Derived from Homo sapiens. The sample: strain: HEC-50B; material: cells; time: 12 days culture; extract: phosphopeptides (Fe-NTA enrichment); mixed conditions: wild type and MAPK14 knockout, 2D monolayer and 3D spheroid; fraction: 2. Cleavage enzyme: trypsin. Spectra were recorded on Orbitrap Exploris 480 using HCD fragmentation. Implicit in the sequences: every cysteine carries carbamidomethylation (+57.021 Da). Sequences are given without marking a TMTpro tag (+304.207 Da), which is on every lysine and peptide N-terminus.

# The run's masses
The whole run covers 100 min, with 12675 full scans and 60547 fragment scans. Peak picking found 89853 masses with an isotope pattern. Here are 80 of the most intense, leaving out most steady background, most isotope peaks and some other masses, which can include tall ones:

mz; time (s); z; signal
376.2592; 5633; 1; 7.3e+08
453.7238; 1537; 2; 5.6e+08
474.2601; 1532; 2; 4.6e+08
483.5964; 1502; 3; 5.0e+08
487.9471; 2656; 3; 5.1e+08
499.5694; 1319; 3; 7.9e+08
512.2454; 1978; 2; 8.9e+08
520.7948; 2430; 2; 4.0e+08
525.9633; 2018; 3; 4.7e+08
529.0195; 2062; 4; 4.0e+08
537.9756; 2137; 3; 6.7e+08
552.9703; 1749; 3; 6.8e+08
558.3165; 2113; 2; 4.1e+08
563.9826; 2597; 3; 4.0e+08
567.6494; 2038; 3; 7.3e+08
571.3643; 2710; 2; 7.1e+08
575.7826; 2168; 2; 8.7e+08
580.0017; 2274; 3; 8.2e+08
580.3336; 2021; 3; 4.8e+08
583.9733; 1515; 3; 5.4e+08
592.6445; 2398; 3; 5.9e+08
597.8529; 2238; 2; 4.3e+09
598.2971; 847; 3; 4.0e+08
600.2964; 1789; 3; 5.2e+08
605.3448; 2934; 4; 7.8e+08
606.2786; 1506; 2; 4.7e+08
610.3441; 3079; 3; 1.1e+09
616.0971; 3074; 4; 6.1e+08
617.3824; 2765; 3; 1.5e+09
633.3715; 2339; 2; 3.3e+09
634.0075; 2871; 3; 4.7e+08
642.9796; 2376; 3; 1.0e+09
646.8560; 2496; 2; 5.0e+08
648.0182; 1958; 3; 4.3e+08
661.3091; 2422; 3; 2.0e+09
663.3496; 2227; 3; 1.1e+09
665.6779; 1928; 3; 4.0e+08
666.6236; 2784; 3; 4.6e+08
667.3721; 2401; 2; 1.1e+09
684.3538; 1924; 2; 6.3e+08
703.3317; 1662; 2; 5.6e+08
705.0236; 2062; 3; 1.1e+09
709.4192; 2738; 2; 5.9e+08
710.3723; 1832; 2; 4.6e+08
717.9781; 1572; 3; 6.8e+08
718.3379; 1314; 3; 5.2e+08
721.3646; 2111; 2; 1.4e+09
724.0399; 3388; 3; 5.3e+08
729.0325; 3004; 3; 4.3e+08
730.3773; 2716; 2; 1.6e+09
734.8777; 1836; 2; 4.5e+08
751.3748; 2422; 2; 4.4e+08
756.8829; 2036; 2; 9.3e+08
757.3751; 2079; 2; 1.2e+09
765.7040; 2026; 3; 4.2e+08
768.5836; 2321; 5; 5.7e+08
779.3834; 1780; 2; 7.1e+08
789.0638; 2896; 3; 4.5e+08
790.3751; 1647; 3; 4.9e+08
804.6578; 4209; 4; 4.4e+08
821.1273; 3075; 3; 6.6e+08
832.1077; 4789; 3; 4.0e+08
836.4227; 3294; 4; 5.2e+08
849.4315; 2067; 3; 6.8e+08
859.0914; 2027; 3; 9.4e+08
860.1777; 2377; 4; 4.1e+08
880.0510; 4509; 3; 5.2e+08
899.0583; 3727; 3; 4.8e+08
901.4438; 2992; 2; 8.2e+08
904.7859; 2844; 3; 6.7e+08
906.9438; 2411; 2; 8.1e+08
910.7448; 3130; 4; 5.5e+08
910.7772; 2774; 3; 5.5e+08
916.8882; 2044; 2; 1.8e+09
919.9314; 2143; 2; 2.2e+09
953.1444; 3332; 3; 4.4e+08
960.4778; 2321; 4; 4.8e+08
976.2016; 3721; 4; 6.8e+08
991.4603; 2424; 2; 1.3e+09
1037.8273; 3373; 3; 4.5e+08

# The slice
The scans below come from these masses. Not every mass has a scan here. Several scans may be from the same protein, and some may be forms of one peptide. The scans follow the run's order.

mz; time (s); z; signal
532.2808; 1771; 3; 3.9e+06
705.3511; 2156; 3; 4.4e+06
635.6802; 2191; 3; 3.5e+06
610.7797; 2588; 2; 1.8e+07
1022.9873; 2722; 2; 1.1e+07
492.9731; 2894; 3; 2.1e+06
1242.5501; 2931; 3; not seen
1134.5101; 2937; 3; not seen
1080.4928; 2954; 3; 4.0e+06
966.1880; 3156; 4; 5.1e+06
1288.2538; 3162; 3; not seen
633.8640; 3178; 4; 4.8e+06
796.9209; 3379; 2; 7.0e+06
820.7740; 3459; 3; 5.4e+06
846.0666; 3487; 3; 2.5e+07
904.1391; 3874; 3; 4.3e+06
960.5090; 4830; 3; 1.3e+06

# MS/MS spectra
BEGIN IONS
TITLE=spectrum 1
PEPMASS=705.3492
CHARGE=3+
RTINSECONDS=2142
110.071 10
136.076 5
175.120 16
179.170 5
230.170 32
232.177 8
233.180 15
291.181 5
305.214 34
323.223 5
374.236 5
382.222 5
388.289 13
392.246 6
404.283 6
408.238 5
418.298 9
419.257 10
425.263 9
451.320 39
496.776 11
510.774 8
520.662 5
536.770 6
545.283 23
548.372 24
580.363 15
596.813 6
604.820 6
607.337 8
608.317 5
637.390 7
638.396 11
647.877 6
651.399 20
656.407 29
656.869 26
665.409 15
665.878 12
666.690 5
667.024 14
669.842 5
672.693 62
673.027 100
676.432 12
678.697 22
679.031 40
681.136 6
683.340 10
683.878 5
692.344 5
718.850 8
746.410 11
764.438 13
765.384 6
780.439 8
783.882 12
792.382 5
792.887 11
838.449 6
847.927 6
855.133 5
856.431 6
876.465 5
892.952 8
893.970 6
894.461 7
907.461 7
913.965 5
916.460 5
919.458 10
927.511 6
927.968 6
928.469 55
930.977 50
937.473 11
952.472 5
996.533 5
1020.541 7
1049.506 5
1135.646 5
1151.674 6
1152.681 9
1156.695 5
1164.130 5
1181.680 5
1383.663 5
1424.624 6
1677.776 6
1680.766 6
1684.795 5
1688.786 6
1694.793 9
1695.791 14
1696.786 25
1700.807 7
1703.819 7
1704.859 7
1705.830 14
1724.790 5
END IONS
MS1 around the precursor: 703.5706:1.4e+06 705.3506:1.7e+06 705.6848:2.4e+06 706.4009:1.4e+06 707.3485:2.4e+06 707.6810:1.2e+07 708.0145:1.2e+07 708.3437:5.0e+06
Ranked matches:
1. NTSRQES[+79.9663]FEAEK, 99%
Protein: Zinc finger protein 592 (ZNF592, Q92610)
What each peak is: precursor-H3PO4 3+ iso1 (673.027), precursor-H3PO4 3+ (672.693), y_1 (451.320), whole tag (305.214), y_11 iso1 (1696.786), b_7-H3PO4 2+ (545.283), y_3 (651.399), y_2 (580.363), y_11 (1695.791), b_4-NH3 (746.410), b_1 (419.257), b_9-H3PO4 2+ (683.340), b_3 (607.337), y_4 (780.439), b_6 2+ (510.774), b_6 (1020.541), y_11-H2O (1677.776), y_5 (927.511), y_6-H3PO4 (996.533), b_4 2+ (382.222)

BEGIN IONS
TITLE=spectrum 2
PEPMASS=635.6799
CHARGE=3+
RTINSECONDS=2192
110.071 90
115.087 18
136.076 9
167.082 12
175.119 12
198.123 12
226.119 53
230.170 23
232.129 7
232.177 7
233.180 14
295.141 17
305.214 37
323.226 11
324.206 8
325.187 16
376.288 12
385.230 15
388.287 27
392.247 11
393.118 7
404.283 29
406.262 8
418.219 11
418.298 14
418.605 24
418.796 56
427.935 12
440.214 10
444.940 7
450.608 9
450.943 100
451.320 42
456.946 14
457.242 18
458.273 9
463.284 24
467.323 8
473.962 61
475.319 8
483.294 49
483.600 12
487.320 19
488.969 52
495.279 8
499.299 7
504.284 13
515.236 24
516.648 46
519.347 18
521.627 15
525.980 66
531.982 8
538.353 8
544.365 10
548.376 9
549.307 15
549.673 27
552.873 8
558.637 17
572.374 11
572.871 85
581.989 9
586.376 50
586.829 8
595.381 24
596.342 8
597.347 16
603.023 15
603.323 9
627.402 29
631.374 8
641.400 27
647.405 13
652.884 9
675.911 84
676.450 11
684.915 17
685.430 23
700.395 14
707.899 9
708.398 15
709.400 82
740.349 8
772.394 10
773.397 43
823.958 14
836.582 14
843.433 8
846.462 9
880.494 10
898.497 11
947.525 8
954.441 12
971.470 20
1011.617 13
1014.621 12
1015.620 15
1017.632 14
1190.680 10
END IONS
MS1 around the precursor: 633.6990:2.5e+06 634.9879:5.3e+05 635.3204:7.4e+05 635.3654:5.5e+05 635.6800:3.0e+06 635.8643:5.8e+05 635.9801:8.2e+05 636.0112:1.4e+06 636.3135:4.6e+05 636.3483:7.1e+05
Ranked matches:
1. VKPPGGHS[+79.9663]PQVN, 99%
Protein: Zinc finger protein 592 (ZNF592, Q92610)
What each peak is: imm(H) (110.071), b_6 2+ (572.871), b_8-H3PO4 2+ (675.911), b_2 2+ (418.796), whole tag (305.214), b_1 (404.283), b_7 2+ (641.400), y_10-H3PO4 (971.470), y_4 (457.242), int. PQV (325.187), precursor-H3PO4 3+ (603.023), b_2 (836.582), a_1 (376.288), y_4-NH3 (440.214), b_5 2+ (544.365), b_3 2+ (467.323), int. S[+79.9663]PQ (393.118), y_2 (232.129)

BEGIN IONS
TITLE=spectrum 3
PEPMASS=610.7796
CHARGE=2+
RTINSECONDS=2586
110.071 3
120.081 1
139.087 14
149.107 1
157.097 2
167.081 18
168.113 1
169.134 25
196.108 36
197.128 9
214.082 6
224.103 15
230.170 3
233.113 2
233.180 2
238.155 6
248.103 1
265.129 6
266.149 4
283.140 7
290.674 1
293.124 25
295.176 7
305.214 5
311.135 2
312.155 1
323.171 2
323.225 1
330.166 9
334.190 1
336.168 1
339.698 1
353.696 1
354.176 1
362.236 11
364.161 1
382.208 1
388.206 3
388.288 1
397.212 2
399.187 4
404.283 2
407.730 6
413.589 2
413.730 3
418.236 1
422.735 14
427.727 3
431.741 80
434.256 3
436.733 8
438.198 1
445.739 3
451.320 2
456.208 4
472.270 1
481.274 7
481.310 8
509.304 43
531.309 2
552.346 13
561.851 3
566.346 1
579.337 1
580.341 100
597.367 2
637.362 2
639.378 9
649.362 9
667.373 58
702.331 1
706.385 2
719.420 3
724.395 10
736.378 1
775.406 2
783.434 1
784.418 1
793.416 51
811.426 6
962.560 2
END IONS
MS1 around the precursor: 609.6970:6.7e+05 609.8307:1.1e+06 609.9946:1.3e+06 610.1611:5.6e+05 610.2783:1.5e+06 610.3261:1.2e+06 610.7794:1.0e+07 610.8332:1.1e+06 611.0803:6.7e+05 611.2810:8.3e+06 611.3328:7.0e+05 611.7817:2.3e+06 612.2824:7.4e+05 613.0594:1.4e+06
Ranked matches:
1. GFASGS[+79.9663]PVD, 99%
Protein: Protein mono-ADP-ribosyltransferase PARP9 (PARP9, Q8IXQ6)
What each peak is: b_3 (580.341), b_4 (667.373), b_6-H3PO4 (793.416), b_2 (509.304), int. PV-CO (169.134), a_3 (552.346), b_1 (362.236), b_5 (724.395), b_4-H2O (649.362), y_3 (330.166), int. PV (197.128), a_4 (639.378), a_2 (481.310), whole tag (305.214), y_4-H3PO4 (399.187), y_5-H3PO4 (456.208), y_2 (233.113), b_5-H2O (706.385), imm(F) (120.081), y_3-H2O (312.155)

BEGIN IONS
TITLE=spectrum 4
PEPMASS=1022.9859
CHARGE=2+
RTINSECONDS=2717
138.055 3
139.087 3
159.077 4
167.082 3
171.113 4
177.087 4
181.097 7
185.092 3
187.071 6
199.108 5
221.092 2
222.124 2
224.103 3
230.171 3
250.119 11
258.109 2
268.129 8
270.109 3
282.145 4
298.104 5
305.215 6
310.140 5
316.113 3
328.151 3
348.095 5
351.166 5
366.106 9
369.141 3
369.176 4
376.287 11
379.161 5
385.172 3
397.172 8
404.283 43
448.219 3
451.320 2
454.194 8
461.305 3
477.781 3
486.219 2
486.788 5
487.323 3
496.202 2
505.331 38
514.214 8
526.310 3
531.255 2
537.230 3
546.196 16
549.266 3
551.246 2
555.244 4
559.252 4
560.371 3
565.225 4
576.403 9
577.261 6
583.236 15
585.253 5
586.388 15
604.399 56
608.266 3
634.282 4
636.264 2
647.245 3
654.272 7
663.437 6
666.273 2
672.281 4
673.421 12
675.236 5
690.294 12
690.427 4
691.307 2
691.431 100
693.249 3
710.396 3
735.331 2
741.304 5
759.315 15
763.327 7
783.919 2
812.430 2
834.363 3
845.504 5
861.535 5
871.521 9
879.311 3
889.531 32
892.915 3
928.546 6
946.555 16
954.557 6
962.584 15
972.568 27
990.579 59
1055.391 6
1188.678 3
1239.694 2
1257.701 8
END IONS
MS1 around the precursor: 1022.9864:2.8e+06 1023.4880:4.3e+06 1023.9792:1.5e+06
Ranked matches:
1. VTVSPTTPTS[+79.9663]PTEGEAS, 99%
Protein: Cytoplasmic dynein 1 light intermediate chain 1 (DYNC1LI1, Q9Y6G9)
What each peak is: b_4 (691.431), b_7 (990.579), b_3 (604.399), b_1 (404.283), b_2 (505.331), b_6 (889.531), b_7-H2O (972.568), a_7 (962.584), b_3-H2O (586.388), y_8-H3PO4 (759.315), y_7 (690.294), b_4-H2O (673.421), a_1 (376.287), b_6-H2O (871.521), int. PTS[+79.9663] (366.106), a_3 (576.403), int. PTEGE (514.214), b_10-H3PO4 (1257.701), int. PT-H2O (181.097), a_4 (663.437), whole tag (305.215), int. EG (187.071), y_10 (1055.391), int. PTEGEA (585.253), int. PTS[+79.9663]-H2O (348.095), int. PTE-H2O (310.140), a_6 (861.535), int. EGE-H2O (298.104), int. PT (199.108), int. PT-CO (171.113), y_7-H2O (672.281), y_2 (177.087), y_2-H2O (159.077), int. EGE (316.113), int. PTS[+79.9663]PTE (693.249), int. PTEG (385.172), int. PTE (328.151), b_2-H2O (487.323), int. SP (185.092), b_9 (1188.678), int. SP-H2O (167.082), int. GEA (258.109)

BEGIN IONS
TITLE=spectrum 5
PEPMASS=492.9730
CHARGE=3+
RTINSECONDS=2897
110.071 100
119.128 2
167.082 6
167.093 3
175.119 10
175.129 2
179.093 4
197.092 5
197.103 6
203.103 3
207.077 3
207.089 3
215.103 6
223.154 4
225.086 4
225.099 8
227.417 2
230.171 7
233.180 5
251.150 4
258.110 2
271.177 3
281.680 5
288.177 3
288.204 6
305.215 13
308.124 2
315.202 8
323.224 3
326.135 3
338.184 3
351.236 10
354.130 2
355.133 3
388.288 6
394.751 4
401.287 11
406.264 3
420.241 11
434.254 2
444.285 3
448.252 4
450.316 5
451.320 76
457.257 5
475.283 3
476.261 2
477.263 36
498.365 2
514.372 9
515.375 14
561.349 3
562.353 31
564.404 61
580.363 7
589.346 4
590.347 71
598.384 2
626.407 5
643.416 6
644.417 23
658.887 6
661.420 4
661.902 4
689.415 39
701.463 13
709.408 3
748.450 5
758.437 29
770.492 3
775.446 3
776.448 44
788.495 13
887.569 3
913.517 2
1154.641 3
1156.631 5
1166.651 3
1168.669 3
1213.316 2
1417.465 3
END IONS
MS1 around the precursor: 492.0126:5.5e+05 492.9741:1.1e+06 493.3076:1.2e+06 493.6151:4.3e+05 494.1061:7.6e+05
Ranked matches:
1. DGIVSHLK, 99%
Protein: Protein disulfide-isomerase A3 (PDIA3, P30101)
What each peak is: imm(H) (110.071), y_1 (451.320), b_3 (590.347), y_2 (564.404), b_5 (776.448), b_4 (689.415), b_2 (477.263), a_3 (562.353), b_5-H2O (758.437), y_3 (701.463), whole tag (305.215), y_4 (788.495), b_1 (420.241), y_3 2+ (351.236), int. SH (225.099), int. SH-CO (197.103), b_6 2+ (457.257), a_5 (748.450), a_4 (661.420), y_4 2+ (394.751), b_6-H2O 2+ (448.252), int. HL-CO (223.154), int. HL (251.150), int. SHL (338.184), y_4-H2O (770.492), y_5 (887.569), int. SH-H2O (207.089), y_5 2+ (444.285)

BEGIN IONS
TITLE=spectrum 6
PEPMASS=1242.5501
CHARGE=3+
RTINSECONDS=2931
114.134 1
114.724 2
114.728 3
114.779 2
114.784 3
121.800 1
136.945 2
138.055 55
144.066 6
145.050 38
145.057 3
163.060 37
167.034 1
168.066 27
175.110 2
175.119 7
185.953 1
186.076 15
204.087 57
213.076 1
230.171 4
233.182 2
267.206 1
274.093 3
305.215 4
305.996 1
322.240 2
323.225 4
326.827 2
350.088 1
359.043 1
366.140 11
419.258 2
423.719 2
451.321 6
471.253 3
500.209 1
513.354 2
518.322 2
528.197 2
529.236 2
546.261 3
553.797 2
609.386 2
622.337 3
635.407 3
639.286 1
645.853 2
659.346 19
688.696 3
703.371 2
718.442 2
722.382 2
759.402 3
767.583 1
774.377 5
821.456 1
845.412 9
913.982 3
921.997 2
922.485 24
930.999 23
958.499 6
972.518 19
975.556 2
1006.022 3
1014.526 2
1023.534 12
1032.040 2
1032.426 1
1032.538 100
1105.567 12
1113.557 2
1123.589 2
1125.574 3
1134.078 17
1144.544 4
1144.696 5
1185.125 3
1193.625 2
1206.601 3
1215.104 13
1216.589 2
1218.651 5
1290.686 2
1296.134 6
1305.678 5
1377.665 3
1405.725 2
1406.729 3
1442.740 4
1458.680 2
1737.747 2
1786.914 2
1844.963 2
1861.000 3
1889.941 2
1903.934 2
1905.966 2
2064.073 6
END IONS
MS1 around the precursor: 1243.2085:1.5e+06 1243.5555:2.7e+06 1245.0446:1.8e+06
Ranked matches:
1. NHSIFLADINQER carrying about 1865 Da of N-glycan of unsettled composition, 90%
Protein: Palmitoyl-protein thioesterase 1 (PPT1, P50897)
What each peak is: Y1 2+ (1032.538), oxonium HexNAc (204.087), oxonium HexNAc fragment (138.055), oxonium HexNAc-2H2O (168.066), Y0 2+ (930.999), y_5 (659.346), Y2 2+ (1134.078), oxonium HexNAc-H2O (186.076), Y3 2+ (1215.104), y_9 (1105.567), oxonium HexHexNAc (366.140), y_7 (845.412), y_1 (175.119), Y4 2+ (1296.134), y_8 (958.499), oxonium HexNAc fragment (144.066), Y1 (2064.073), y_11 (1305.678), y_10 (1218.651), y_6 (774.377), y_12 (1442.740), whole tag (305.215), y_4 (546.261), Y0 (1861.000), Y1 3+ (688.696), b_1 (419.258), y_4-NH3 (529.236), oxonium Hex2HexNAc (528.197)

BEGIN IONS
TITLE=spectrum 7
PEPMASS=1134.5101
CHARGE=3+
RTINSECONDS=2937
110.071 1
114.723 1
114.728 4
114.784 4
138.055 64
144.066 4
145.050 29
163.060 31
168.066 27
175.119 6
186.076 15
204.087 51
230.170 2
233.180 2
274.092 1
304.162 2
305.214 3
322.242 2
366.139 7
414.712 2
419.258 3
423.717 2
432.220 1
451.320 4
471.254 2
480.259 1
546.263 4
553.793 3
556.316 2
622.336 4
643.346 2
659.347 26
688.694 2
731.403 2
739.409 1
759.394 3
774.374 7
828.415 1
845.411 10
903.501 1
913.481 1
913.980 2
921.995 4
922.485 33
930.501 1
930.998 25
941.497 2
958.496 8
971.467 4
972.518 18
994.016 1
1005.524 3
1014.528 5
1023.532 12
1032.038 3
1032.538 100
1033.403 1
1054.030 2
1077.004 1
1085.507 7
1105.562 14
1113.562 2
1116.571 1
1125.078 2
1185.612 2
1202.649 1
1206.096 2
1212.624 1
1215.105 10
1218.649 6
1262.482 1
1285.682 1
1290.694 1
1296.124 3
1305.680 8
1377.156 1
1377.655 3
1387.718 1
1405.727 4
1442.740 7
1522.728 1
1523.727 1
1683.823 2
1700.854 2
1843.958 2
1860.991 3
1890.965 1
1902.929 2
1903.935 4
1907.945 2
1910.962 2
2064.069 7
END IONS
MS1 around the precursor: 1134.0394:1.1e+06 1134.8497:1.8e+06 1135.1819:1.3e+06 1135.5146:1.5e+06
Ranked matches:
1. NHSIFLADINQER plus an N-glycan near 1541 Da; its composition is open, 90%
Protein: Palmitoyl-protein thioesterase 1 (PPT1, P50897)
What each peak is: Y1 2+ (1032.538), oxonium HexNAc fragment (138.055), oxonium HexNAc (204.087), oxonium HexNAc-2H2O (168.066), y_5 (659.347), Y0 2+ (930.998), oxonium HexNAc-H2O (186.076), y_9 (1105.562), Y3 2+ (1215.105), y_7 (845.411), y_8 (958.496), y_11 (1305.680), Y1 (2064.069), oxonium HexHexNAc (366.139), y_12 (1442.740), y_6 (774.374), y_1 (175.119), y_10 (1218.649), oxonium HexNAc fragment (144.066), y_4 (546.263), Y0 (1860.991), Y5 2+ iso1 (1377.655), b_1 (419.258), Y4 2+ (1296.124), whole tag (305.214), b_2 (556.316), Y1 3+ (688.694), b_3 (643.346), y_2 (304.162), b_8-NH3 (1185.612), b_8 (1202.649), Y5 2+ (1377.156), imm(H) (110.071), y_3 (432.220), b_4-NH3 (739.409), b_5 (903.501)

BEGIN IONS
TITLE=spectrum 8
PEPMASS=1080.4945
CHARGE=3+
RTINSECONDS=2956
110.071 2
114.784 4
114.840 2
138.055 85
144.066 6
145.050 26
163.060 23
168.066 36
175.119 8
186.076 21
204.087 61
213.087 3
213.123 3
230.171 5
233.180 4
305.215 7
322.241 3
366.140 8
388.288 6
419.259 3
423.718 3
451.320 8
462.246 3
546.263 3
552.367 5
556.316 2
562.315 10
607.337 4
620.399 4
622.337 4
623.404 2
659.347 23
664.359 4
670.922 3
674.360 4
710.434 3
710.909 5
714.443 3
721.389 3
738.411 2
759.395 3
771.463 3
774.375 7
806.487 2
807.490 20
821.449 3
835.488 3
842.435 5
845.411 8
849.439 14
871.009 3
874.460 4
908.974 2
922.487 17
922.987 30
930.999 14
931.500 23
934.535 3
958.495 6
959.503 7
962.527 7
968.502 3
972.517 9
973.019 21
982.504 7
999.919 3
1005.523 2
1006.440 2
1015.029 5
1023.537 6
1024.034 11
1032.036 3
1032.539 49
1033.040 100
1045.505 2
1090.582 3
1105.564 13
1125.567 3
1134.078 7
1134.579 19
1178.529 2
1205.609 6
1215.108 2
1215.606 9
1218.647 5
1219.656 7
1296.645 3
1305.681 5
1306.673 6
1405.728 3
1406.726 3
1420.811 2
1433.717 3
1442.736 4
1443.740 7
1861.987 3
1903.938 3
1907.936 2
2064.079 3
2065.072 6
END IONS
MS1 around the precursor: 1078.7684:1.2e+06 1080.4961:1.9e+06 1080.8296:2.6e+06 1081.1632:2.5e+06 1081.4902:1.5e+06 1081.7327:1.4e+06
Ranked matches:
1. NHSIFLADINQER plus an N-glycan near 1378 Da; its composition is open, 90%
Protein: Palmitoyl-protein thioesterase 1 (PPT1, P50897)
What each peak is: Y1 2+ iso1 (1033.040), oxonium HexNAc fragment (138.055), oxonium HexNAc (204.087), Y1 2+ (1032.539), oxonium HexNAc-2H2O (168.066), y_5 (659.347), Y0 2+ iso1 (931.500), oxonium HexNAc-H2O (186.076), Y0 2+ (930.999), y_9 (1105.564), oxonium HexHexNAc (366.140), y_7 (845.411), y_1 (175.119), y_8 iso1 (959.503), whole tag (305.215), y_10 iso1 (1219.656), Y2 2+ (1134.078), y_6 (774.375), y_12 iso1 (1443.740), oxonium HexNAc fragment (144.066), y_8 (958.495), Y1 iso1 (2065.072), y_11 iso1 (1306.673), y_11 (1305.681), y_10 (1218.647), y_12 (1442.736), b_1 (419.259), Y1 (2064.079), y_4 (546.263), b_2 (556.316), Y3 2+ (1215.108), imm(H) (110.071)

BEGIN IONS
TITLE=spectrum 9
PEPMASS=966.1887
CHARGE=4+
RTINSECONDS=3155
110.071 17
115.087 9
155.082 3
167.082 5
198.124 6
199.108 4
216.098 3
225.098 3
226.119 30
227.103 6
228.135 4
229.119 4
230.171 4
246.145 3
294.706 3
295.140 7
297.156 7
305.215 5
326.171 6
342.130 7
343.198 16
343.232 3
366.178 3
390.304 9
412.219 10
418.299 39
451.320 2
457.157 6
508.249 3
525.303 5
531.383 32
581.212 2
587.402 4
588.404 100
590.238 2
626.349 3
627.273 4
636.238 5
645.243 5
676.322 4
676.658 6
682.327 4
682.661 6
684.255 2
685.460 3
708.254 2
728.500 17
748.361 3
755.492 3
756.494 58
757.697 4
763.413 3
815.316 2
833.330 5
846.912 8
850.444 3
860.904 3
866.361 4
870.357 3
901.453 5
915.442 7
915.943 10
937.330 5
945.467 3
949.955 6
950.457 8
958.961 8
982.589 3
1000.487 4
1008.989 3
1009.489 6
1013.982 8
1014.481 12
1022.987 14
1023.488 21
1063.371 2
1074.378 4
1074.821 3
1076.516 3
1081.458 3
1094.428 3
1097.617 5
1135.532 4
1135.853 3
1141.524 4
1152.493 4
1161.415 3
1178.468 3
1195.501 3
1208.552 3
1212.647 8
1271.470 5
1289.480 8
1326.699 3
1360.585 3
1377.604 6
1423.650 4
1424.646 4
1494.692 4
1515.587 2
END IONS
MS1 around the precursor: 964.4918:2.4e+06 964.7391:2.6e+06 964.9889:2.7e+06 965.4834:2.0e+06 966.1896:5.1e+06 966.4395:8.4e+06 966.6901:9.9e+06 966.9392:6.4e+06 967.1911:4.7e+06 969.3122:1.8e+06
Ranked matches:
1. LLGPAPEDDGGHNDHSQPQASQDQDSHTLS[+79.9663]PQV, 90%
Protein: Zinc finger protein 592 (ZNF592, Q92610)
What each peak is: b_3 (588.404), b_5 (756.494), b_1 (418.299), b_2 (531.383), int. QP (226.119), b_17 2+ iso1 (1023.488), imm(H) (110.071), a_5 (728.500), y_3 (343.198), b_17 2+ (1022.987), b_17-NH3 2+ (1014.481), y_4-H3PO4 (412.219), b_15 2+ iso1 (915.943), a_1 (390.304), b_17-H2O 2+ (1013.982), b_16-H2O 2+ iso1 (950.457), b_14 2+ (846.912), b_16 2+ (958.961), b_9 (1212.647), int. PED (342.130), int. PQA (297.156), b_15 2+ (915.442), int. QP-CO (198.124), int. PEDD (457.157), y_3-NH3 (326.171), int. PE (227.103), b_16-H2O 2+ (949.955), b_17 3+ iso1 (682.661), whole tag (305.215), b_8 (1097.617), y_5-H3PO4 (525.303), int. PE-CO (199.108), y_2-H2O (228.135), y_13-H3PO4 iso1 (1424.646), b_17 3+ (682.327), int. PQASQD (627.273), y_2-NH3 (229.119), b_19 2+ (1135.532), y_13-H3PO4 (1423.650), y_14-H3PO4 (1494.692), y_8-H3PO4 (850.444), y_2 (246.145), int. SQ (216.098), y_11-H3PO4 (1208.552), y_6-H3PO4 (626.349), b_11 (1326.699), int. GP (155.082), b_7 (982.589), int. HS (225.098), b_4 (685.460), y_7-H3PO4 (763.413)

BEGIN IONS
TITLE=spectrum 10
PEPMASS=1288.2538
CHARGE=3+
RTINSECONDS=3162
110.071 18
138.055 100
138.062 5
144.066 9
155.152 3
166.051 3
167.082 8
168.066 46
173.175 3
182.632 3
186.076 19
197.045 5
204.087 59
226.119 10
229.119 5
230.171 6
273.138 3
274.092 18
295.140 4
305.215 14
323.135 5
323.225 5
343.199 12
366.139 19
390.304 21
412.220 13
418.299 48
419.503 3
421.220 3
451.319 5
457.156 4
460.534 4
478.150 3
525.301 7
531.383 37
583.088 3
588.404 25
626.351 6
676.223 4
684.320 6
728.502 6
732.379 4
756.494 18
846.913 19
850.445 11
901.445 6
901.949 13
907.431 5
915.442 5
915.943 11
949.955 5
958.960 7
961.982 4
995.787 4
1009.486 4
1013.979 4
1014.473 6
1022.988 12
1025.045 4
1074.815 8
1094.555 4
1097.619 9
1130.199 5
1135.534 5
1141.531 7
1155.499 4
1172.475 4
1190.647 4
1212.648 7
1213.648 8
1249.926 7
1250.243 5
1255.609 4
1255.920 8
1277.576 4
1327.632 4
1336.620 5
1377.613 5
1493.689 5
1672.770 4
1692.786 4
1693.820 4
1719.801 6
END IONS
Ranked matches:
1. LLGPAPEDDGGHNDHSQPQASQDQDSHTLS[+79.9663]PQV with an M+1 precursor, 98%
Protein: Zinc finger protein 592 (ZNF592, Q92610)
What each peak is: b_1 (418.299), b_2 (531.383), b_3 (588.404), a_1 (390.304), b_14 2+ (846.913), b_5 (756.494), imm(H) (110.071), whole tag (305.215), y_4-H3PO4 (412.220), y_3 (343.199), b_17 2+ (1022.988), b_15 2+ iso1 (915.943), y_8-H3PO4 (850.445), int. GPA (226.119), b_8 (1097.619), b_9 iso1 (1213.648), y_5-H3PO4 (525.301), b_9 (1212.648), b_16 2+ (958.960), b_17-NH3 2+ (1014.473), y_16-H3PO4 (1719.801), y_6-H3PO4 (626.351), a_5 (728.502), b_16-H2O 2+ (949.955), y_12-H3PO4 (1336.620), b_15 2+ (915.442), y_2-NH3 (229.119), b_19 2+ (1135.534), b_17-H2O 2+ (1013.979), b_12 2+ (732.379), int. PEDD (457.156)

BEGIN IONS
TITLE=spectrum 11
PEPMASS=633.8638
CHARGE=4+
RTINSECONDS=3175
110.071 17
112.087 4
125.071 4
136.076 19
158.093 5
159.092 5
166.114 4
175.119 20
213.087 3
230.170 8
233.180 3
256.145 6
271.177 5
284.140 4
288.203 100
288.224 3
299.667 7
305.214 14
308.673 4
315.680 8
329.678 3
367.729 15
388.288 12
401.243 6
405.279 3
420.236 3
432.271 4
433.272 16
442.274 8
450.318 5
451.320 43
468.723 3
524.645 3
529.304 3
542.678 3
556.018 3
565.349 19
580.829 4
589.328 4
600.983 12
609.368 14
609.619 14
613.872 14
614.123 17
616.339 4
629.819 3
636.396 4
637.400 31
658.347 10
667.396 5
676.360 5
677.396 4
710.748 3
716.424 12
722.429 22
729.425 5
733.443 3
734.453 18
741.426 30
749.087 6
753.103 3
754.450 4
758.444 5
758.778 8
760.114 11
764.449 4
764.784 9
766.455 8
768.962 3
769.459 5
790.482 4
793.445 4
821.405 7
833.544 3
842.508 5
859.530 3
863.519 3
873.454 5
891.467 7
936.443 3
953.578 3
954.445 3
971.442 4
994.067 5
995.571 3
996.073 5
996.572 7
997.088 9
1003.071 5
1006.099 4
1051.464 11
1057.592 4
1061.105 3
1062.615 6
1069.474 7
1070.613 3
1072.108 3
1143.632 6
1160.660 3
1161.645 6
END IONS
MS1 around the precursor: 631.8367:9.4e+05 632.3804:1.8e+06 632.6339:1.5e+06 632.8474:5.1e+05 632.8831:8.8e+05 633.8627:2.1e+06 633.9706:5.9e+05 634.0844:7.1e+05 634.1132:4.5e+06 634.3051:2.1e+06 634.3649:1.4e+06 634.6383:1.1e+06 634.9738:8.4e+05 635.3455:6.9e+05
Ranked matches:
1. HSSILKPPRS[+79.9663]PLQDLR, 99%
Protein: Outer kinetochore KNL1 complex subunit KNL1 (KNL1, Q8NG31)
What each peak is: y_2 (288.203), y_6 (741.426), y_1 (175.119), imm(H) (110.071), precursor-H3PO4 4+ (609.368), precursor-H3PO4 4+ iso1 (609.619), whole tag (305.214), b_1 (442.274), b_3-H2O 2+ (299.667), b_14 3+ (749.087), int. SSIL (401.243), b_5 (842.508), y_14-NH3 2+ (994.067), b_4 (729.425), y_1-NH3 (158.093), y_2-NH3 (271.177), imm(R-NH3) (112.087), y_10-H3PO4 2+ (580.829), b_3 (616.339), b_3 2+ (308.673), y_14-H3PO4 2+ (953.578), b_13 3+ (710.748), y_10-H3PO4 (1160.660), y_10 2+ (629.819), b_2 (529.304)

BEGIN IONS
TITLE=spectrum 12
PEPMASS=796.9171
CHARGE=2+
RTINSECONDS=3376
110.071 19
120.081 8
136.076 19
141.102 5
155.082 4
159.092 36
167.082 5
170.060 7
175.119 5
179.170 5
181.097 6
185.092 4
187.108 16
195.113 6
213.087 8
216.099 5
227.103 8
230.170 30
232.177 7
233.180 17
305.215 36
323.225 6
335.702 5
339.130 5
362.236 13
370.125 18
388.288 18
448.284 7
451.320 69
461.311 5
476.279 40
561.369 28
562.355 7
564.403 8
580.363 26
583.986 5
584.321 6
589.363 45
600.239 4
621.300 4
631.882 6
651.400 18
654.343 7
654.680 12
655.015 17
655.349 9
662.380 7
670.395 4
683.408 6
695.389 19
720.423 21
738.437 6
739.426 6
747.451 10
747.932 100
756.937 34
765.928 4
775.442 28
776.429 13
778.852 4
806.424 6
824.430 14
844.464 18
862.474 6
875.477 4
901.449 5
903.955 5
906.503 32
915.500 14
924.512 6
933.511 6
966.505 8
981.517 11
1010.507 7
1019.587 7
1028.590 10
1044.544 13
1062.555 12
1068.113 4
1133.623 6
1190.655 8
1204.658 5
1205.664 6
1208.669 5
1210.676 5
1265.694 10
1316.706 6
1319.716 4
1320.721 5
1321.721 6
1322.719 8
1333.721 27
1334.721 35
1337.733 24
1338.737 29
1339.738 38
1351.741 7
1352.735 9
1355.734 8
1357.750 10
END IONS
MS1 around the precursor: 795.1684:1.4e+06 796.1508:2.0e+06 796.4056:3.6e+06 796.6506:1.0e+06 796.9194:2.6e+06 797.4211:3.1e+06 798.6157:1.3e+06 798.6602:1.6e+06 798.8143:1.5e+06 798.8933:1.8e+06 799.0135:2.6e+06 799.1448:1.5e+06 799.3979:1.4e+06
Ranked matches:
1. GNIWS[+79.9663]AEK, 99%
Protein: Anillin (ANLN, Q9NQW6)
What each peak is: precursor-H3PO4 2+ (747.932), y_1 (451.320), b_3 (589.363), b_2 (476.279), whole tag (305.215), imm(W) (159.092), y_5-H3PO4 (906.503), b_4 (775.442), a_3 (561.369), y_2 (580.363), y_4-H3PO4 (720.423), y_3 (651.400), b_5-H3PO4 (844.464), b_6-H3PO4 (915.500), b_7-H3PO4 (1044.544), b_1 (362.236), a_4 (747.451), y_6-H3PO4 (1019.587), y_2-H2O (562.355), a_2 (448.284), y_7-H3PO4 (1133.623)

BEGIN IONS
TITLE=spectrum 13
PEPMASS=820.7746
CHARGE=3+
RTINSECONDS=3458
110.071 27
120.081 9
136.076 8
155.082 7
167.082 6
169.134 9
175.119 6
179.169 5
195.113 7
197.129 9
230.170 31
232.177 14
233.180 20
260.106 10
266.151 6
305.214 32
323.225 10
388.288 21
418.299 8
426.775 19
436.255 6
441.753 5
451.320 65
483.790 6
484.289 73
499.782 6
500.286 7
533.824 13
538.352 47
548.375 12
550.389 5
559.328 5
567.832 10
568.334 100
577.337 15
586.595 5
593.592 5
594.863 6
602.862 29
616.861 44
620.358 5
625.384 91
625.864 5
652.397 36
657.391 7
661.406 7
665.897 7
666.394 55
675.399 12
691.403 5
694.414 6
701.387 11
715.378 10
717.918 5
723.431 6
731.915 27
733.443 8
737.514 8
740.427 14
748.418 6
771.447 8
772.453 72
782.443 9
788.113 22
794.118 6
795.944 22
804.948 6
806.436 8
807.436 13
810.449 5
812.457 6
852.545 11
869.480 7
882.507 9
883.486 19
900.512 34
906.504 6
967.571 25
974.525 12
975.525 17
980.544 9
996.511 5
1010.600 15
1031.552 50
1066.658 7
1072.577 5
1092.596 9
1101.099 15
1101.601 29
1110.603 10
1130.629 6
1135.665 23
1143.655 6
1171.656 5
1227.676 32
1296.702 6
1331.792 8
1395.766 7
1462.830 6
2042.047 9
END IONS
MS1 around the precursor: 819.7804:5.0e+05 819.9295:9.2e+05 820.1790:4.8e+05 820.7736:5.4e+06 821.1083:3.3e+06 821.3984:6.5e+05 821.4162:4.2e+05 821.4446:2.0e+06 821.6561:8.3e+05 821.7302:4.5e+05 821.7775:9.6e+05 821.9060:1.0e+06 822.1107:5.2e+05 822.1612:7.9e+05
Ranked matches:
1. KDDVS[+79.9663]PVMQFSSK, 99%
Protein: Protein-associating with the carboxyl-terminal domain of ezrin (SCYL3, Q8IZE3)
What each peak is: b_5-H3PO4 2+ (568.334), y_3 (625.384), b_3 2+ (484.289), y_4 (772.453), y_1 (451.320), b_7-H3PO4 2+ (666.394), y_6 (1031.552), y_2 (538.352), b_6-H3PO4 2+ (616.861), y_5 (900.512), whole tag (305.214), y_8 (1227.676), b_8-H3PO4 2+ (731.915), b_3 (967.571), b_5-H3PO4 (1135.665), precursor-H3PO4 3+ (788.113), b_9-H3PO4 2+ (795.944), y_5-NH3 (883.486), b_2 2+ (426.775), b_4 2+ (533.824), b_2 (852.545), b_7 2+ (715.378), int. MQ (260.106), int. PV (197.129), int. PV-CO (169.134), imm(F) (120.081), y_5-H2O (882.507), b_1 (737.514), b_7-H3PO4 (1331.792), y_10-H3PO4 (1395.766), b_10-H3PO4 2+ (869.480), y_9-H3PO4 (1296.702), b_8-H3PO4 (1462.830), y_7 (1130.629), y_5-H2O 2+ (441.753)

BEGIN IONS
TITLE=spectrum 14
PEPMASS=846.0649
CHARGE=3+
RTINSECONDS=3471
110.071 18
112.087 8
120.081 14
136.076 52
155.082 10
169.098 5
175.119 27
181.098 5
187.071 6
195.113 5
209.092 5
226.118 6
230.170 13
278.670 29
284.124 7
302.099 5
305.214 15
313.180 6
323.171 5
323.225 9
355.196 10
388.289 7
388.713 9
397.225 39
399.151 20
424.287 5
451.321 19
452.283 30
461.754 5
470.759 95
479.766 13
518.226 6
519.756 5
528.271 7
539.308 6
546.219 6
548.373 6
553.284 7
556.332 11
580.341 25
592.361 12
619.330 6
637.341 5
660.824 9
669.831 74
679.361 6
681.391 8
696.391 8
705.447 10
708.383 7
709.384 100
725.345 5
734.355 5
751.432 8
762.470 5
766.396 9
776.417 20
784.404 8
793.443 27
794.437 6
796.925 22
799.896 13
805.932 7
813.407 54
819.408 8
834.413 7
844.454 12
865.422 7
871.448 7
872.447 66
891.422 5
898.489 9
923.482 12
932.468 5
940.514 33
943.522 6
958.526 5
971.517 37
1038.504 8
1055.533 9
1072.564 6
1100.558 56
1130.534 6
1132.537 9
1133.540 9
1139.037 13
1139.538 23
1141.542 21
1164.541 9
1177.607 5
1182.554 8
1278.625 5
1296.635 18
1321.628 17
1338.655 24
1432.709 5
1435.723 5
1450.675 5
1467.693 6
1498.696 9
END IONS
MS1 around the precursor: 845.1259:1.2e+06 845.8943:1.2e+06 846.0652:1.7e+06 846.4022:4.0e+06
Ranked matches:
1. FQEYVEPGEDFPAS[+79.9663]PQRR, 99%
Protein: Cytoplasmic dynein 1 light intermediate chain 1 (DYNC1LI1, Q9Y6G9)
What each peak is: b_3 (709.384), y_8-H3PO4 2+ (470.759), y_12-H3PO4 2+ (669.831), b_4 (872.447), b_6 (1100.558), precursor-H3PO4 3+ (813.407), imm(Y) (136.076), y_7-H3PO4 2+ (397.225), b_5 (971.517), y_8-H3PO4 (940.514), b_1 (452.283), y_4 2+ (278.670), y_1 (175.119), y_7-H3PO4 (793.443), b_2 (580.341), y_12-H3PO4 (1338.655), int. PGED (399.151), whole tag (305.214), imm(F) (120.081), a_4 (844.454), y_4 (556.332), int. PG (155.082), b_10 (1498.696), y_9-H3PO4 (1055.533), y_6-H3PO4 (696.391), imm(R-NH3) (112.087), a_3 (681.391), y_9-H3PO4 2+ (528.271), y_15-H3PO4 2+ (865.422), int. EPG (284.124), a_5 (943.522), y_5-H3PO4 2+ (313.180), y_13-H3PO4 (1467.693), y_4-NH3 (539.308), int. PGEDF (546.219), a_6 (1072.564), int. GE (187.071), int. PQ (226.118), y_13-H3PO4 2+ (734.355), a_1 (424.287), y_7 (891.422), int. PA (169.098), int. GED (302.099)

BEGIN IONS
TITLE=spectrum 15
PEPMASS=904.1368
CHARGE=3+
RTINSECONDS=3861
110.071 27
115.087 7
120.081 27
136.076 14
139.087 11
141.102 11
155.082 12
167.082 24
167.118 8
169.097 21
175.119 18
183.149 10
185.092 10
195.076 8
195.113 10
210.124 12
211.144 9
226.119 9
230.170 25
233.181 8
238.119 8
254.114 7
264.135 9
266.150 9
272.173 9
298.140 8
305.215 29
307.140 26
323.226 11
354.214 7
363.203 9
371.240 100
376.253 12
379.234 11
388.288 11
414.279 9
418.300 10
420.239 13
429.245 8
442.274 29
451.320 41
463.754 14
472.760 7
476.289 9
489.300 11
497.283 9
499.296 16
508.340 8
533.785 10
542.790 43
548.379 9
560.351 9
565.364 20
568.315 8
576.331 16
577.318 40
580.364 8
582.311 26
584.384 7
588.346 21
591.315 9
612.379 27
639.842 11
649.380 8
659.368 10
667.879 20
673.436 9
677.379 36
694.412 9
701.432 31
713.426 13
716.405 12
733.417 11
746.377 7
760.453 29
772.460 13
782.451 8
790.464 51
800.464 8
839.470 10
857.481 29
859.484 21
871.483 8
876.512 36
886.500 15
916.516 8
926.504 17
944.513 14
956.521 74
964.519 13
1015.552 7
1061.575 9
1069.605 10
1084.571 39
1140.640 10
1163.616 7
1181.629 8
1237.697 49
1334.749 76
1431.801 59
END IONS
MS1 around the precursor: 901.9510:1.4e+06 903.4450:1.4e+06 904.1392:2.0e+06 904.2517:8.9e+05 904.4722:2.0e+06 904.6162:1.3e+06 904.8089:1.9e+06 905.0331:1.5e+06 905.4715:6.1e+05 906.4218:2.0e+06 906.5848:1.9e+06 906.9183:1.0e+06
Ranked matches:
1. HGLTSGSAS[+79.9663]PPPPALPLYPDPVR, 99%
Protein: Zinc finger protein 592 (ZNF592, Q92610)
What each peak is: y_3 (371.240), y_12 (1334.749), y_8 (956.521), y_13 (1431.801), y_11 (1237.697), b_9-H3PO4 2+ (542.790), b_9-H3PO4 (1084.571), whole tag (305.215), b_1 (442.274), b_6 (857.481), b_3 (612.379), imm(H) (110.071), int. PA (169.097), y_12 2+ (667.879), y_1 (175.119), b_7-H2O (926.504), b_2 (499.296), b_7 (944.513), b_7-H2O 2+ (463.754), imm(Y) (136.076), b_6-H2O 2+ (420.239), b_4 (713.426), a_5 (772.460), y_13 2+ (716.405), int. PPAL (379.234), int. PA-CO (141.102), b_11-H3PO4 2+ (639.842), int. LP-CO (183.149), y_10 (1140.640), b_6-H2O (839.470), y_9 (1069.605), int. PP (195.113), y_12-NH3 2+ (659.368), int. LP (211.144), int. PPPA (363.203), b_10-H3PO4 2+ (591.315), int. PPPAL (476.289), a_1 (414.279), int. PPA (266.150), b_10-H3PO4 (1181.629), a_7 (916.516), b_5 (800.464), b_6 2+ (429.245), b_5-H2O (782.451), int. PP-CO (167.118), precursor-H3PO4 3+ (871.483), a_3 (584.384), y_3-NH3 (354.214), b_8 (1015.552), b_7 2+ (472.760)

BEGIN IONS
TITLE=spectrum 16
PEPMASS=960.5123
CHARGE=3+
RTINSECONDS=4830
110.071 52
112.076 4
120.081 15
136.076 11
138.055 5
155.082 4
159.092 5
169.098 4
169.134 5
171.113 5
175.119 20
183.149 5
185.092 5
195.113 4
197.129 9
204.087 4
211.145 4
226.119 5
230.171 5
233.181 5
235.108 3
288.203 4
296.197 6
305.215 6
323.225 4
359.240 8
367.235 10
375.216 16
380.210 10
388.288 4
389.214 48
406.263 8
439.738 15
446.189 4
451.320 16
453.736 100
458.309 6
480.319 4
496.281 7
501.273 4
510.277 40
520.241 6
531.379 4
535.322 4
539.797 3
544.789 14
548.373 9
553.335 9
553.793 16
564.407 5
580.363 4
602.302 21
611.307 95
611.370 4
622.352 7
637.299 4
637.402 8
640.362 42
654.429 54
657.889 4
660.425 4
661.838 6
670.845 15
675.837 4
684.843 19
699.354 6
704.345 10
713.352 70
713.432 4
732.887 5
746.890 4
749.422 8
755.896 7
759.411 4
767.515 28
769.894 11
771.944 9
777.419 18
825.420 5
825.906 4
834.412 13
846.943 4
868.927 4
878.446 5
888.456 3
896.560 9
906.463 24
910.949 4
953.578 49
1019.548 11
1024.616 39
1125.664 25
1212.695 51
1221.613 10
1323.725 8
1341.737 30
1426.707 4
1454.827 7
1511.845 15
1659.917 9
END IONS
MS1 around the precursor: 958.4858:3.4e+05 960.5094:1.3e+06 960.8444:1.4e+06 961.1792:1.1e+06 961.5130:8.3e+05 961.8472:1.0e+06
Ranked matches:
1. TFSHELSDFGLESTAGEIPVVAIR, 99%
Protein: Protein disulfide-isomerase A3 (PDIA3, P30101)
What each peak is: b_5 2+ (453.736), b_8 2+ (611.307), b_10 2+ (713.352), y_6 (654.429), imm(H) (110.071), y_12 (1212.695), y_9 (953.578), b_4 2+ (389.214), b_3 (640.362), b_6 2+ (510.277), y_10 (1024.616), y_13 (1341.737), y_7 (767.515), y_11 (1125.664), b_5 (906.463), b_8-H2O 2+ (602.302), y_1 (175.119), b_9 2+ (684.843), b_4 (777.419), b_7 2+ (553.793), y_15 (1511.845), imm(F) (120.081), b_7-H2O 2+ (544.789), b_12 2+ (834.412), b_11 2+ (769.894), b_6 (1019.548), b_10-H2O 2+ (704.345), int. PVVA (367.235), b_4-H2O 2+ (380.210), b_8 (1221.613), b_2 (553.335), y_8 (896.560), int. PV (197.129), y_6-NH3 (637.402), y_13-H2O (1323.725), a_4 (749.422), y_3 (359.240), b_1 (406.263), y_14 (1454.827), b_3-H2O (622.352), y_4 (458.309), int. PVV (296.197), whole tag (305.215), int. IP-CO (183.149), int. GL (171.113), y_23 3+ (825.420), int. PV-CO (169.134), int. IP (211.145), int. PVVAI (480.319), b_13-H2O 2+ (868.927), b_4-H2O (759.411), y_2 (288.203), b_9-H2O 2+ (675.837), b_6-H2O 2+ (501.273), b_2-H2O (535.322), int. FS (235.108), b_5-H2O (888.456)

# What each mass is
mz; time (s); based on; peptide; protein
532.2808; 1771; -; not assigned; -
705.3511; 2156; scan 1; NTSRQES[+79.9663]FEAEK; ZNF592
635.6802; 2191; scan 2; VKPPGGHS[+79.9663]PQVN; ZNF592
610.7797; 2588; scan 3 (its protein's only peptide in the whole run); GFASGS[+79.9663]PVD; PARP9 (rests on one peptide)
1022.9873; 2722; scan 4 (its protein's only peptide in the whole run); VTVSPTTPTS[+79.9663]PTEGEAS; DYNC1LI1 (rests on one peptide)
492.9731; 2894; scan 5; DGIVSHLK; PDIA3
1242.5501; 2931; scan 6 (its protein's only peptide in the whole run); NHSIFLADINQER carrying about 1865 Da of N-glycan of unsettled composition; PPT1 (rests on one peptide)
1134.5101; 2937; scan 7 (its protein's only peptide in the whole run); NHSIFLADINQER, glycosylated (about 1541 Da of glycan, composition uncertain); PPT1 (rests on one peptide)
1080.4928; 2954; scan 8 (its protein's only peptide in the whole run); NHSIFLADINQER carrying about 1378 Da of N-glycan of unsettled composition; PPT1 (rests on one peptide)
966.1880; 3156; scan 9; LLGPAPEDDGGHNDHSQPQASQDQDSHTLS[+79.9663]PQV; ZNF592
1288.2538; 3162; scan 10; LLGPAPEDDGGHNDHSQPQASQDQDSHTLS[+79.9663]PQV with an M+1 precursor; ZNF592
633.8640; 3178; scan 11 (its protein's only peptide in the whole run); HSSILKPPRS[+79.9663]PLQDLR; KNL1 (rests on one peptide)
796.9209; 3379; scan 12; GNIWS[+79.9663]AEK; ANLN
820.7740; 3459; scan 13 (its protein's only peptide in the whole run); KDDVS[+79.9663]PVMQFSSK; SCYL3 (rests on one peptide)
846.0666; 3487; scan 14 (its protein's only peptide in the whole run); FQEYVEPGEDFPAS[+79.9663]PQRR; DYNC1LI1 (rests on one peptide)
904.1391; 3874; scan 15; HGLTSGSAS[+79.9663]PPPPALPLYPDPVR; ZNF592
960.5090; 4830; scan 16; TFSHELSDFGLESTAGEIPVVAIR; PDIA3

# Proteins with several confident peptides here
- Scans 1, 2, 9, 10 and 15: 4 peptides of Zinc finger protein 592 (ZNF592, Q92610). These scans cover residues 72-83, 683-705, 1082-1093 and 1235-1267 of its 1267 residues.
- Scans 4 and 14: 2 peptides of Cytoplasmic dynein 1 light intermediate chain 1 (DYNC1LI1, Q9Y6G9). These scans cover residues 194-211 and 507-523 of its 523 residues.
- Scans 5 and 16: 2 peptides of Protein disulfide-isomerase A3 (PDIA3, P30101). These scans cover residues 122-129 and 306-329 of its 505 residues.